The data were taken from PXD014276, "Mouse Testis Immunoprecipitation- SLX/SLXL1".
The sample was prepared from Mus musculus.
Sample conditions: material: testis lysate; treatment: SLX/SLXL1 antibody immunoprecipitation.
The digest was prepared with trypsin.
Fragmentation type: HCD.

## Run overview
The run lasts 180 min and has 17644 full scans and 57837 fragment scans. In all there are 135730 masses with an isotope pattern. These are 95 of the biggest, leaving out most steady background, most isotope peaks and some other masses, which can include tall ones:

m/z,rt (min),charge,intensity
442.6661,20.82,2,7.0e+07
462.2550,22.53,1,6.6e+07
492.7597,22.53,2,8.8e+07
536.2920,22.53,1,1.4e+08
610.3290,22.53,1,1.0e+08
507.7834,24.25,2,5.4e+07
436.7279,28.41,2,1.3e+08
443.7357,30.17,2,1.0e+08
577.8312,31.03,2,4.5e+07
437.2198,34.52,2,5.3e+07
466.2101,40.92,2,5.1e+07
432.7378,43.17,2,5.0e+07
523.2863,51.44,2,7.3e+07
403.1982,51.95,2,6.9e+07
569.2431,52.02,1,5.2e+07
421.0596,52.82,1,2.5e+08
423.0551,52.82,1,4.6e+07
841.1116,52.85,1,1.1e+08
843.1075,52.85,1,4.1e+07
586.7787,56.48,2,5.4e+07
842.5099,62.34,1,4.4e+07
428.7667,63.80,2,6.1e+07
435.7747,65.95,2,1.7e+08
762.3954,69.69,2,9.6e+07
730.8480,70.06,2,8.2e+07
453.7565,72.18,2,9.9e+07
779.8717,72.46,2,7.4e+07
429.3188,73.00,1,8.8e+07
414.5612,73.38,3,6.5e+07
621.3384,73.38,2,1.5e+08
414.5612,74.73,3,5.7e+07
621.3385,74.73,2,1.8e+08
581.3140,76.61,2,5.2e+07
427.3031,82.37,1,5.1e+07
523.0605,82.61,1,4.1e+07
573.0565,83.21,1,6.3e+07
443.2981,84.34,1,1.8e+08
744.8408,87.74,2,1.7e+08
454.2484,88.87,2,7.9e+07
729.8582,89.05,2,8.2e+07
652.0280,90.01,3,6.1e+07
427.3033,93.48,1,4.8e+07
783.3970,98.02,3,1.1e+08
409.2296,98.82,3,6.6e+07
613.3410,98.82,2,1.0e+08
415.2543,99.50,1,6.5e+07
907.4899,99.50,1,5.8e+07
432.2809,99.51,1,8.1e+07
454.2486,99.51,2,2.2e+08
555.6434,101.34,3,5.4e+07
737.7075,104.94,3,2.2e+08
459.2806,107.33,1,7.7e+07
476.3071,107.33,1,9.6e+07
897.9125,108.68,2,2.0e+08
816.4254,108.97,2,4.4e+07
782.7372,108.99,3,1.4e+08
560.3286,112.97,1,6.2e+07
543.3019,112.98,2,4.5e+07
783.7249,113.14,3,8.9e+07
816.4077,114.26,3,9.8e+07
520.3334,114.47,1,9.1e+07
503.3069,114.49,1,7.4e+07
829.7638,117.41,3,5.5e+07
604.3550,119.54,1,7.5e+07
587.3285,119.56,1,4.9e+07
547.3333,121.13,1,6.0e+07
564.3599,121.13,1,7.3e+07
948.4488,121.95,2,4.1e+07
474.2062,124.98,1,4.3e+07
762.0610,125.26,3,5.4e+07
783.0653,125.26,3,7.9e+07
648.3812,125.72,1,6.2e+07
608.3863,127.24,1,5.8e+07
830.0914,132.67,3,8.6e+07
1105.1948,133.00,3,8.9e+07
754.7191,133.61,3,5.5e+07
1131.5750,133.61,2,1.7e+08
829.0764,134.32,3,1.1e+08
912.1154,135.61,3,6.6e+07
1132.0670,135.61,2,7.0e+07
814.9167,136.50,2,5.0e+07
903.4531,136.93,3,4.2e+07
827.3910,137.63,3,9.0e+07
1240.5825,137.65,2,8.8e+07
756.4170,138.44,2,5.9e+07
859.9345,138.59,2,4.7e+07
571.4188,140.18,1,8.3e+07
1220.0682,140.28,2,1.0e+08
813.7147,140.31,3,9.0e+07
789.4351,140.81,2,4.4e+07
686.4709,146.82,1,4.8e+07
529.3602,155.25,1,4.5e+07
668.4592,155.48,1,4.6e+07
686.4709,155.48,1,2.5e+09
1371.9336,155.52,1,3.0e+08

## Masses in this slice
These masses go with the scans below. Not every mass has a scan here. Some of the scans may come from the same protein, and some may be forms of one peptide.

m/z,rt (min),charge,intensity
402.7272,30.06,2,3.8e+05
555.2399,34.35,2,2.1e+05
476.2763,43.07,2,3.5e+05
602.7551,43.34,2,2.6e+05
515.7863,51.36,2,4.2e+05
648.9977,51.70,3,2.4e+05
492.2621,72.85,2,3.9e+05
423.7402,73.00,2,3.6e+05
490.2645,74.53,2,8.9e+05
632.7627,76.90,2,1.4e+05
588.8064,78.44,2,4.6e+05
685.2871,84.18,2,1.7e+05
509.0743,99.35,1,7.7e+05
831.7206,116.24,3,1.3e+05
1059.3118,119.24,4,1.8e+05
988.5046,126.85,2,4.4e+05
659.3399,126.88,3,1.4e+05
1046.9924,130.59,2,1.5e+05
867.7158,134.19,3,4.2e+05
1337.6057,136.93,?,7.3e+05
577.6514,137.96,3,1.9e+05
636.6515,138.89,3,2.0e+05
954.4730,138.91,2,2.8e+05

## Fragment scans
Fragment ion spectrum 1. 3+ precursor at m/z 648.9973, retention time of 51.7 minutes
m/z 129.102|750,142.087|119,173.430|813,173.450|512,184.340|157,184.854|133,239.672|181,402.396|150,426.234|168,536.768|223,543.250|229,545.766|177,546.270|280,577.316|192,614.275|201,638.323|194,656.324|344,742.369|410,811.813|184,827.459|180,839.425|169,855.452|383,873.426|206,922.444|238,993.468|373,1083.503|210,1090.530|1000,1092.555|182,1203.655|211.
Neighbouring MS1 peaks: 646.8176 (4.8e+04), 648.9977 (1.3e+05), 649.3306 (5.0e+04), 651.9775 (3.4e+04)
Top hit: KAPDSDKIPATEDTTLDK
Probability correct: 90%
Protein: SH3 domain-containing protein 21 (Sh3d21, Q7TSG5)
Assignments: {"y10": 1090.530, "y1-H2O": 129.102, "b7": 742.369, "b8": 855.452, "y9": 993.468, "internal-PDSDKI": 656.324, "y16(2+)": 873.426, "b6": 614.275, "y5": 577.316, "a8": 827.459, "y10(2+)": 545.766}

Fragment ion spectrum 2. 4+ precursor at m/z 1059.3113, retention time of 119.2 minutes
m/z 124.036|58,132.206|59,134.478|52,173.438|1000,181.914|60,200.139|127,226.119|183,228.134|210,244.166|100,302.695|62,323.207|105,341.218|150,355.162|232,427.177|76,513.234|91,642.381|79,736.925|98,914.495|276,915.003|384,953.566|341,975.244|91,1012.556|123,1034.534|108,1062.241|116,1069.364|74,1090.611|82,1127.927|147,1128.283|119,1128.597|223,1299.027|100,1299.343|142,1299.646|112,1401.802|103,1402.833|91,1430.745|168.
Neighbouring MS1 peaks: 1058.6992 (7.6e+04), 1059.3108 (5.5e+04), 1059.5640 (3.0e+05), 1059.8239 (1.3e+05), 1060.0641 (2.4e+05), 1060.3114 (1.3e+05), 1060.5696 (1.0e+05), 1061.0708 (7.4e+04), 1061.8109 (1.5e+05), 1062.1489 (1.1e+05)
Top hit: QVLPQESAPTPQVPHTIQQMPVPEEAPTLHPLTPLTSPK
Probability correct: 90%
Protein: SH3 domain-containing protein 21 (Sh3d21, Q7TSG5)
Assignments: {"y17(2+)+i": 915.003, "y9": 953.566, "y17(2+)": 914.495, "internal-PQE": 355.162, "b2": 228.134, "b3": 341.218, "y31(3+)": 1127.927, "a2": 200.139, "y19(2+)": 1012.556, "b3-H2O": 323.207, "y13": 1401.802, "y2": 244.166, "y14(2+)": 736.925, "y6": 642.381}

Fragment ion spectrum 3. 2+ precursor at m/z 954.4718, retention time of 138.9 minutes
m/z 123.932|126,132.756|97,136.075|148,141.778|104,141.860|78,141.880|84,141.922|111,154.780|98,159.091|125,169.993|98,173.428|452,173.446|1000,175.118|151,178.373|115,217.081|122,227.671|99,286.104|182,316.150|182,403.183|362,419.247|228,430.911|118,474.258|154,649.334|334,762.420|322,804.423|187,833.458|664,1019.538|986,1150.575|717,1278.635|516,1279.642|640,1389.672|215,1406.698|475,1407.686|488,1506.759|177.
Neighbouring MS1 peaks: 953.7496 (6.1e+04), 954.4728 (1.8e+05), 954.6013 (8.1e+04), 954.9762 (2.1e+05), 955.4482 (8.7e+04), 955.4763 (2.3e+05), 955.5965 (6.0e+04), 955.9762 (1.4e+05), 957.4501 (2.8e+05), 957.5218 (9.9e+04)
Top hit: VSSEVQQMWALTEMIR
Probability correct: 99%
Protein: Nicolin-1 (Nicn1, Q9CQM0)
Assignments: {"y8": 1019.538, "y9": 1150.575, "y7": 833.458, "y10+i": 1279.642, "y10": 1278.635, "y11": 1406.698, "b4": 403.183, "y5": 649.334, "y6": 762.420, "y3": 419.247, "y11-NH3": 1389.672, "internal-SEV": 316.150, "y1": 175.118, "imm. W": 159.091, "internal-SE": 217.081}

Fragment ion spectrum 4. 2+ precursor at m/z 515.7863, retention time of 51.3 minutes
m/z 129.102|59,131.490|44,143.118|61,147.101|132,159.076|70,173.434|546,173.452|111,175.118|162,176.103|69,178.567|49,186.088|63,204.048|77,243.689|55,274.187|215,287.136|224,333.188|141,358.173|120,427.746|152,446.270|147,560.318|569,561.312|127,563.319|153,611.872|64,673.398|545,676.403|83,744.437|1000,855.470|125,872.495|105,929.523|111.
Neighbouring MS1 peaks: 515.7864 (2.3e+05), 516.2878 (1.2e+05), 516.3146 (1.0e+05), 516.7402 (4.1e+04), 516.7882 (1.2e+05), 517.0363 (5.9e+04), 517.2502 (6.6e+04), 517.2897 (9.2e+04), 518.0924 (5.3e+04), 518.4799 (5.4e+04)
Top hit: TGQAINIASR
Probability correct: 99%
Protein: Dynein light chain Tctex-type protein 2 (Dynlt2, P11985)
Assignments: {"y7": 744.437, "y5": 560.318, "y6": 673.398, "b3": 287.136, "y1": 175.118, "y8-H2O(2+)": 427.746, "y4": 446.270, "y3": 333.188, "y8-NH3": 855.470, "b4": 358.173, "y9": 929.523, "y8": 872.495, "b2": 159.076, "internal-GQ": 186.088}

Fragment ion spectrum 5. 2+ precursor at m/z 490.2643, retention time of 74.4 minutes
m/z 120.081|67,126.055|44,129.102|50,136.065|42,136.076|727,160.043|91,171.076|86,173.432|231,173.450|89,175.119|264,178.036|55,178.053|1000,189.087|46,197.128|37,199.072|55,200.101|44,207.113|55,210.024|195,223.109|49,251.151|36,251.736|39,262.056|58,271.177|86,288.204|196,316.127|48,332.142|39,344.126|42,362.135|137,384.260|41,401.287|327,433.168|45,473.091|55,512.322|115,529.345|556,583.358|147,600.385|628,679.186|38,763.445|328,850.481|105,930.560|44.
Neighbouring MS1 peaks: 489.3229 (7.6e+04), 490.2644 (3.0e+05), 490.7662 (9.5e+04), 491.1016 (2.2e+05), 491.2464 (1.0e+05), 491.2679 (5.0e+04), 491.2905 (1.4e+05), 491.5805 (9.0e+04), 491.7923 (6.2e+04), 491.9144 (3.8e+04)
Top hit: ESYAQILR
Probability correct: 99%
Protein: Dynein light chain Tctex-type protein 2 (Dynlt2, P11985)
Assignments: {"imm. Y": 136.076, "y5": 600.385, "y4": 529.345, "y6": 763.445, "y3": 401.287, "y1": 175.119, "y2": 288.204, "y5-NH3": 583.358, "b3-H2O": 362.135, "y4-NH3": 512.322, "y7": 850.481, "y2-NH3": 271.177, "b2-H2O": 199.072, "a2": 189.087, "b4-H2O": 433.168, "internal-AQ": 200.101, "y3-NH3": 384.260}

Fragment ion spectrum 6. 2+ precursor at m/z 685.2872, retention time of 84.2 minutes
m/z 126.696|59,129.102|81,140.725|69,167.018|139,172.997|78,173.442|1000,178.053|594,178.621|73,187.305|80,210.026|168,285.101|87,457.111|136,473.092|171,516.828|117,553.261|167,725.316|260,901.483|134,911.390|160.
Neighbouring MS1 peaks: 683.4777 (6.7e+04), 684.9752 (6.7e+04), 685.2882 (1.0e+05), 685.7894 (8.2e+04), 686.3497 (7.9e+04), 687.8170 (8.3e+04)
Top hit: ADASNWGDFGSDK
Probability correct: 90%
Protein: SH3 domain-containing protein 21 (Sh3d21, Q7TSG5)
Assignments: {"y7": 725.316, "y5": 553.261, "y8": 911.390, "y1-H2O": 129.102}

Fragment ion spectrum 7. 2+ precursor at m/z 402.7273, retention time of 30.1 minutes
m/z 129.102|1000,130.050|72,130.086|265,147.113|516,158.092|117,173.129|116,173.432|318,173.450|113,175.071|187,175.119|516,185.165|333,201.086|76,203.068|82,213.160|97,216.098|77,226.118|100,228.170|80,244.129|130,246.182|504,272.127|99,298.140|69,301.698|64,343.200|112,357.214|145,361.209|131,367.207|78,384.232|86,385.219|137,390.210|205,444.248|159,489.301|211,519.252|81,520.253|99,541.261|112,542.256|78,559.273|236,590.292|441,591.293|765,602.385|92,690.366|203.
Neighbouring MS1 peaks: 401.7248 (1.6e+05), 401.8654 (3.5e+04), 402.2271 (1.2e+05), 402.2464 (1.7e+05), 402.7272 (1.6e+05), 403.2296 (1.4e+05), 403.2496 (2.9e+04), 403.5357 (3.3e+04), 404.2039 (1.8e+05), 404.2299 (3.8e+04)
Top hit: DSLKDVK
Probability correct: 99%
Protein: Dynein light chain Tctex-type protein 2 (Dynlt2, P11985)
Assignments: {"y1-H2O": 129.102, "y1": 147.113, "y2": 246.182, "y1-NH3": 130.086, "b5": 559.273, "y4": 489.301, "a2": 175.071, "b4": 444.248, "internal-LKD": 357.214, "y3": 361.209, "b5-H2O": 541.261, "y3-H2O": 343.200, "y5": 602.385, "b2": 203.068, "y2-H2O": 228.170, "b3-H2O": 298.140, "y5(2+)": 301.698}

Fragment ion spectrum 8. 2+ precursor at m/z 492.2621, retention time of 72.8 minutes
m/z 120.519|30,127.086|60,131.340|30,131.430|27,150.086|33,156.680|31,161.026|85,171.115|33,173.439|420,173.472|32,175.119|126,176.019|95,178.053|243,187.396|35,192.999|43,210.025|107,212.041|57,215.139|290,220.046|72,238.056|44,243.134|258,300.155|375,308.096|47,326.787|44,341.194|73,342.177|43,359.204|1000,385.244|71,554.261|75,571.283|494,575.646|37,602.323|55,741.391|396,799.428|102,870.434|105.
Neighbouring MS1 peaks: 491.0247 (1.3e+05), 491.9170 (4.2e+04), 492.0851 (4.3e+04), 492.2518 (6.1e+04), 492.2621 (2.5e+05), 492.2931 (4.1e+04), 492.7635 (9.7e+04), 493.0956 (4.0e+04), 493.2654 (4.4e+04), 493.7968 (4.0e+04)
Top hit: LEGLPDPSR
Probability correct: 99%
Protein: Nicolin-1 (Nicn1, Q9CQM0)
Assignments: {"y3": 359.204, "y5": 571.283, "y7": 741.391, "b3": 300.155, "a2": 215.139, "b2": 243.134, "y1": 175.119, "y8": 870.434, "y5-NH3": 554.261, "y3-H2O": 341.194, "y3-NH3": 342.177}

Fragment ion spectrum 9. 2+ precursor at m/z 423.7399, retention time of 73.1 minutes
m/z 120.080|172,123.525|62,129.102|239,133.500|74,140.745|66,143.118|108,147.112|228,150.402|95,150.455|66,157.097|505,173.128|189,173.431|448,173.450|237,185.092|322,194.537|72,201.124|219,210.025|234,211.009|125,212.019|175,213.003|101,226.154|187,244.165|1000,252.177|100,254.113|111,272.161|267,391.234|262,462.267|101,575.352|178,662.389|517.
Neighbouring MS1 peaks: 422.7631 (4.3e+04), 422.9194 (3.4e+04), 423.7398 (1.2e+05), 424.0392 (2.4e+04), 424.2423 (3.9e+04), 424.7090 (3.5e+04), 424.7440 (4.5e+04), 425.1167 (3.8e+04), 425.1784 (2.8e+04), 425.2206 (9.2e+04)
Top hit: SPSLAFPK
Probability correct: 99%
Protein: Nicolin-1 (Nicn1, Q9CQM0)
Assignments: {"y2": 244.165, "y6": 662.389, "a2": 157.097, "b2": 185.092, "internal-SLA": 272.161, "y3": 391.234, "y1-H2O": 129.102, "y1": 147.112, "internal-SL": 201.124, "internal-SL-CO": 173.128, "y2-H2O": 226.154, "y5": 575.352, "imm. F": 120.080, "b3-H2O": 254.113, "y4": 462.267}

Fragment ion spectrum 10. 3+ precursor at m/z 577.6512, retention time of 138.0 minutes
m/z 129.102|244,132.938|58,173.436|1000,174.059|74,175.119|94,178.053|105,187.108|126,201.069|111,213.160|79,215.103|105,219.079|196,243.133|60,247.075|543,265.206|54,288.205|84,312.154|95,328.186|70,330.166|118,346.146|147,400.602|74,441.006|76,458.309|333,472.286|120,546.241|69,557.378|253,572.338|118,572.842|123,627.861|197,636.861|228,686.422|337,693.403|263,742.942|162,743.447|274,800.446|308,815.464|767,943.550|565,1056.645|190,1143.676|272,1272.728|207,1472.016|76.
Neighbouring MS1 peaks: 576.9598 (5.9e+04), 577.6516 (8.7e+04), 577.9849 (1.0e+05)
Top hit: MDVLESLKEEVGLLR
Probability correct: 99%
Protein: SH3 domain-containing protein 21 (Sh3d21, Q7TSG5)
Assignments: {"y7": 815.464, "y8": 943.550, "b2": 247.075, "y6": 686.422, "y4": 458.309, "y14(2+)": 800.446, "y13(2+)+i": 743.447, "y10": 1143.676, "y12(2+)": 693.403, "y5": 557.378, "y11(2+)": 636.861, "y11": 1272.728, "y11-H2O(2+)": 627.861, "a2": 219.079, "y9": 1056.645, "y13(2+)": 742.942, "b3": 346.146, "internal-DV-CO": 187.108, "y10(2+)+i": 572.842, "y8(2+)": 472.286, "internal-LES": 330.166, "y10(2+)": 572.338, "internal-DV": 215.103, "internal-LES-H2O": 312.154, "y1": 175.119, "y2": 288.205, "internal-VL": 213.160, "internal-DVL": 328.186, "internal-LE": 243.133}

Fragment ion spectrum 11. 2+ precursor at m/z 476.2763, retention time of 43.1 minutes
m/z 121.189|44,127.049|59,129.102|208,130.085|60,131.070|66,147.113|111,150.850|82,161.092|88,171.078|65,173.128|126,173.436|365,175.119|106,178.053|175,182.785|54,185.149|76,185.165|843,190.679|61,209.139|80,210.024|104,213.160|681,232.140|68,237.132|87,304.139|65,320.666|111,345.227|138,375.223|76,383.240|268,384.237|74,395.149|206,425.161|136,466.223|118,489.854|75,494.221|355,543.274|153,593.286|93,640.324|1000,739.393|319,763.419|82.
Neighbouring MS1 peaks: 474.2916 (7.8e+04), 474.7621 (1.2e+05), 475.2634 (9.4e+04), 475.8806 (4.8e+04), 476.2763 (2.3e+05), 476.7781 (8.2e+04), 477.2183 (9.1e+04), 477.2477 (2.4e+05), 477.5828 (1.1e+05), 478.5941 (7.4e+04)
Top hit: VLVPC(cam)HVK
Probability correct: 99%
Protein: Nicolin-1 (Nicn1, Q9CQM0)
Assignments: {"y5": 640.324, "a2": 185.165, "b2": 213.160, "internal-VPC(cam)H": 494.221, "y6": 739.393, "y3": 383.240, "y1-H2O": 129.102, "internal-PC(cam)H": 395.149, "y4": 543.274, "y1": 147.113, "y5(2+)": 320.666, "y1-NH3": 130.085}

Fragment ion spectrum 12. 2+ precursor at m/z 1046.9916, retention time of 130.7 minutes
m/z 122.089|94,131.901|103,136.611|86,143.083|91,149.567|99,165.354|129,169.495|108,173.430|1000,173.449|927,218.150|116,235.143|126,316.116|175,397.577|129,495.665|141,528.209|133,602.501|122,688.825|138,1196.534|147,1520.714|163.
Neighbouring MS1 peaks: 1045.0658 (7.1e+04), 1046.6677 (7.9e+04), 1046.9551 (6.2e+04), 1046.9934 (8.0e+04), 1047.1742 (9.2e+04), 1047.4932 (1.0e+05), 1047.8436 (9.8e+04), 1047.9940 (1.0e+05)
Top hit: AEDVSAMEEANFLEEPLAK
Probability correct: 60%
Next best: something else 40%
Protein: SH3 domain-containing protein 21 (Sh3d21, Q7TSG5), if the peptide is right
Assignments: {"b3": 316.116, "y13": 1520.714, "y2": 218.150}

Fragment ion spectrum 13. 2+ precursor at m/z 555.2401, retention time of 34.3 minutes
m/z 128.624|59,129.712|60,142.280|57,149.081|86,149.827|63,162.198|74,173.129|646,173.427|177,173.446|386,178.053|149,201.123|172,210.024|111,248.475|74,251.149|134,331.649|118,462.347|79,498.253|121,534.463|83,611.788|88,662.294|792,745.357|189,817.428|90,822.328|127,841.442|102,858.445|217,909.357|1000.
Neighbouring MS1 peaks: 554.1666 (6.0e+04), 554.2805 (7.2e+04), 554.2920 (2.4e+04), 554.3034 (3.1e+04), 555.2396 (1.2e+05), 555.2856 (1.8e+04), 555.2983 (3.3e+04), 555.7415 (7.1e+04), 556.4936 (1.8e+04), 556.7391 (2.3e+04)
Top hit: TVSC(cam)PETC(cam)R
Probability correct: 90%
Protein: SH3 domain-containing protein 21 (Sh3d21, Q7TSG5)
Assignments: {"y7": 909.357, "y5": 662.294, "a2": 173.129, "b2": 201.123, "y6": 822.328, "y5(2+)": 331.649}

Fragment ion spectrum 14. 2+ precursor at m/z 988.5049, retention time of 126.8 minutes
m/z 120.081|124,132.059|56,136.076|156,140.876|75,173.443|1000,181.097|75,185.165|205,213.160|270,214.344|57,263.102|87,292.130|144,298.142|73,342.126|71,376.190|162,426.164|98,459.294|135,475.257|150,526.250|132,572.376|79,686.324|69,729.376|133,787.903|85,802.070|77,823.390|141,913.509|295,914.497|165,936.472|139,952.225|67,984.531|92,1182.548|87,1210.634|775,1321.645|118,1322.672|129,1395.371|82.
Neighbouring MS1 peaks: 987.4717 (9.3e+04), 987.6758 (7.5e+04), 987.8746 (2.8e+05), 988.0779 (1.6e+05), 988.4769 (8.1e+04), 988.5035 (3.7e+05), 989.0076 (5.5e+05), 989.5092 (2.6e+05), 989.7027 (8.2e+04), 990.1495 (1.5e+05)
Top hit: VLFDYQPEAPDELALQK
Probability correct: 90%
Protein: SH3 domain-containing protein 21 (Sh3d21, Q7TSG5)
Assignments: {"y11": 1210.634, "y8": 913.509, "b2": 213.160, "a2": 185.165, "internal-LFD": 376.190, "imm. Y": 136.076, "b4": 475.257, "internal-YQ": 292.130, "y4": 459.294, "internal-PDELA": 526.250, "imm. F": 120.081, "y12-NH3": 1321.645, "internal-FDY": 426.164, "y9": 984.531, "internal-FD": 263.102, "y5": 572.376, "internal-PEA": 298.142}

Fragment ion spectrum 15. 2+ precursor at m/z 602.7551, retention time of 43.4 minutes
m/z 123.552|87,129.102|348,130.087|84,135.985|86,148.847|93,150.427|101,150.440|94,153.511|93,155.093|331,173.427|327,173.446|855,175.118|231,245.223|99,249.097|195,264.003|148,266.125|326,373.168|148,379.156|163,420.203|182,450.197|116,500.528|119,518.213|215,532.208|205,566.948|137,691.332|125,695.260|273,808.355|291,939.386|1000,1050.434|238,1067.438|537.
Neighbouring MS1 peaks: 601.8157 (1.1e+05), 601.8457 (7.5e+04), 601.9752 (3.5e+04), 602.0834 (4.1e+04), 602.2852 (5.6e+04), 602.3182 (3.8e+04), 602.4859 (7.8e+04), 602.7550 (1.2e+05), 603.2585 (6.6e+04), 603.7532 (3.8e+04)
Top hit: HQMLC(cam)DMNR
Probability correct: 99%
Protein: Nicolin-1 (Nicn1, Q9CQM0)
Assignments: {"y7": 939.386, "y8": 1067.438, "b2": 266.125, "y6": 808.355, "y5": 695.260, "y1": 175.118, "b2-NH3": 249.097, "y3": 420.203, "b3-H2O": 379.156}

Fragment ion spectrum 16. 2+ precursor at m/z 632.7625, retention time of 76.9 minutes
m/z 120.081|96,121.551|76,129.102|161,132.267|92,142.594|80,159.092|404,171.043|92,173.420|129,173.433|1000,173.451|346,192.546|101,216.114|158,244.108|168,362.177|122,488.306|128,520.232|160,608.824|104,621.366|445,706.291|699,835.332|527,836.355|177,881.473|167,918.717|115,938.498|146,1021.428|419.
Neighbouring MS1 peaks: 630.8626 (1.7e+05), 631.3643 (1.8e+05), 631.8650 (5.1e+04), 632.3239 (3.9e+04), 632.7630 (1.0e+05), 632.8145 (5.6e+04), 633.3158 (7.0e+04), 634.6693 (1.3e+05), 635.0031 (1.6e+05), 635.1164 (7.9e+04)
Top hit: GWWEGEC(cam)QGR
Probability correct: 90%
Protein: SH3 domain-containing protein 21 (Sh3d21, Q7TSG5)
Assignments: {"y6": 706.291, "y7": 835.332, "y8": 1021.428, "imm. W": 159.092, "b2": 244.108, "y4": 520.232, "a2": 216.114}

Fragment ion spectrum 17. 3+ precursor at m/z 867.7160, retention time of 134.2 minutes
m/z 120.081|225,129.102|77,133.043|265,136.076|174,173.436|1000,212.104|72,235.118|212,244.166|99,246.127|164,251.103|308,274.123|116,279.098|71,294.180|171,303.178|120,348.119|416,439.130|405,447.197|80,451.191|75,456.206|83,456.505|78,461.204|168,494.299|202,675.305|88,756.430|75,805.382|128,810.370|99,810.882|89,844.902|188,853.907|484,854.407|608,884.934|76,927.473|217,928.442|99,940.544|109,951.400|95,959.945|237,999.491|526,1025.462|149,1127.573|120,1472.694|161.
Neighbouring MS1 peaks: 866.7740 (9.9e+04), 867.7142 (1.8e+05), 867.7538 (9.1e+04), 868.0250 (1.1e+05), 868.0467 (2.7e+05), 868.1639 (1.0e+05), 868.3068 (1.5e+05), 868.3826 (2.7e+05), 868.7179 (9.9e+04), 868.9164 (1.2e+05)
Top hit: DYC(cam)LMPDPHSEEGAQDYVSLFK
Probability correct: 99%
Protein: Nicolin-1 (Nicn1, Q9CQM0)
Assignments: {"y15(2+)+i": 854.407, "y15(2+)": 853.907, "b3": 439.130, "a2": 251.103, "imm. C(cam)": 133.043, "y17(2+)": 959.945, "imm. F": 120.081, "y4": 494.299, "y15-H2O(2+)": 844.902, "imm. Y": 136.076, "y2": 294.180, "y13": 1472.694, "y18(2+)": 1025.462, "y14(2+)": 805.382, "y10": 1127.573, "internal-PDPH": 447.197, "y1-H2O": 129.102, "y6": 756.430, "internal-PHSE": 451.191, "b2": 279.098}

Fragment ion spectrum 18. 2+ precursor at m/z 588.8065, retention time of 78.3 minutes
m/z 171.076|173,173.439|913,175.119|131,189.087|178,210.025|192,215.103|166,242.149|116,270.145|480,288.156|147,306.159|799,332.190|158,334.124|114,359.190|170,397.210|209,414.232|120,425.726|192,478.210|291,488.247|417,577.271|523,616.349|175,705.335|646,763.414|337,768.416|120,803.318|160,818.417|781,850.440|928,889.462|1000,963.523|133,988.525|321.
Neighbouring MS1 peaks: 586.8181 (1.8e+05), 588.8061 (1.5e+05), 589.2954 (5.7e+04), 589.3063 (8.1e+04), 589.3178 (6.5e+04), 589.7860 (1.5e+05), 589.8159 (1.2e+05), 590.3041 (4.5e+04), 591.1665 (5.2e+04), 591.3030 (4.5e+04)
Top hit: STVALQVGDMR
Probability correct: 99%
Protein: Nicolin-1 (Nicn1, Q9CQM0)
Assignments: {"y8": 889.462, "y2": 306.159, "y7": 818.417, "y6": 705.335, "y5": 577.271, "b3-H2O": 270.145, "y9": 988.525, "y4": 478.210, "b2": 189.087, "b2-H2O": 171.076, "b4": 359.190, "b3": 288.156, "y1": 175.119, "internal-LQ": 242.149}

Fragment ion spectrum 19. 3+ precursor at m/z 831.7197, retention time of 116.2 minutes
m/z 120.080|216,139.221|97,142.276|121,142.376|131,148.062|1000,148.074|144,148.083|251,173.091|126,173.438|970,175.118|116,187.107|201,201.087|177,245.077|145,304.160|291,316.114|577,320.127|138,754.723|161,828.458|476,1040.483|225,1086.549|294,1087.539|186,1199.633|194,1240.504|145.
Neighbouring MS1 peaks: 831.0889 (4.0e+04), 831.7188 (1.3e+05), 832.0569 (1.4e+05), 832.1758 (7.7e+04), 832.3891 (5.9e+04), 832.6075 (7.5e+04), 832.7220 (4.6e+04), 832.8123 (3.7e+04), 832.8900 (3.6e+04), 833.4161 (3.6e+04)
Top hit: AEDVSAMEEANFLEEPLAKDER
Probability correct: 90%
Protein: SH3 domain-containing protein 21 (Sh3d21, Q7TSG5)
Assignments: {"b3": 316.114, "y7": 828.458, "y9": 1086.549, "y2": 304.160, "imm. F": 120.080, "y10": 1199.633, "b2": 201.087, "a2": 173.091, "y1": 175.118}

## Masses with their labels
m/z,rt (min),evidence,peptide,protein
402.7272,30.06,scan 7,DSLKDVK,Dynlt2
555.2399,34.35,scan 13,TVSC(cam)PETC(cam)R,Sh3d21
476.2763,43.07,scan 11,VLVPC(cam)HVK,Nicn1
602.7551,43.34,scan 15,HQMLC(cam)DMNR,Nicn1
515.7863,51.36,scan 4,TGQAINIASR,Dynlt2
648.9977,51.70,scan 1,KAPDSDKIPATEDTTLDK,Sh3d21
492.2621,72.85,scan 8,LEGLPDPSR,Nicn1
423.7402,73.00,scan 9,SPSLAFPK,Nicn1
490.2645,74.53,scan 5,ESYAQILR,Dynlt2
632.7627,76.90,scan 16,GWWEGEC(cam)QGR,Sh3d21
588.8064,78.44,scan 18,STVALQVGDMR,Nicn1
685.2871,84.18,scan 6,ADASNWGDFGSDK,Sh3d21
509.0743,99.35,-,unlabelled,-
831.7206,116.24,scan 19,AEDVSAMEEANFLEEPLAKDER,Sh3d21
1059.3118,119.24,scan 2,QVLPQESAPTPQVPHTIQQMPVPEEAPTLHPLTPLTSPK,Sh3d21
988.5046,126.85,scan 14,VLFDYQPEAPDELALQK,Sh3d21
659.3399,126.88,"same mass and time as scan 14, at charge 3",VLFDYQPEAPDELALQK,Sh3d21
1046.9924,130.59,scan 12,AEDVSAMEEANFLEEPLAK (uncertain),"Sh3d21, if the peptide is right"
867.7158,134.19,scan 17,DYC(cam)LMPDPHSEEGAQDYVSLFK,Nicn1
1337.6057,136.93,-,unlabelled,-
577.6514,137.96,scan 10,MDVLESLKEEVGLLR,Sh3d21
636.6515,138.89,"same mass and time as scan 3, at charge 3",VSSEVQQMWALTEMIR,Nicn1
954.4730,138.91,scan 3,VSSEVQQMWALTEMIR,Nicn1

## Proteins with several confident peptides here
- Scans 1, 2, 6, 10, 13, 14, 16 and 19: 8 peptides of SH3 domain-containing protein 21 (Sh3d21, Q7TSG5). These scans cover residues 16-28, 63-88, 103-112, 271-288, 397-418, 438-476 and 482-496 of its 549 residues. Scan 12 may belong here too.
- Scans 3, 8, 9, 11, 15, 17 and 18: 7 peptides of Nicolin-1 (Nicn1, Q9CQM0). These scans cover residues 4-22, 80-110, 142-149 and 164-188 of its 213 residues.
- Scans 4, 5 and 7: 3 peptides of Dynein light chain Tctex-type protein 2 (Dynlt2, P11985). These scans cover residues 33-40, 104-110 and 150-159 of its 191 residues.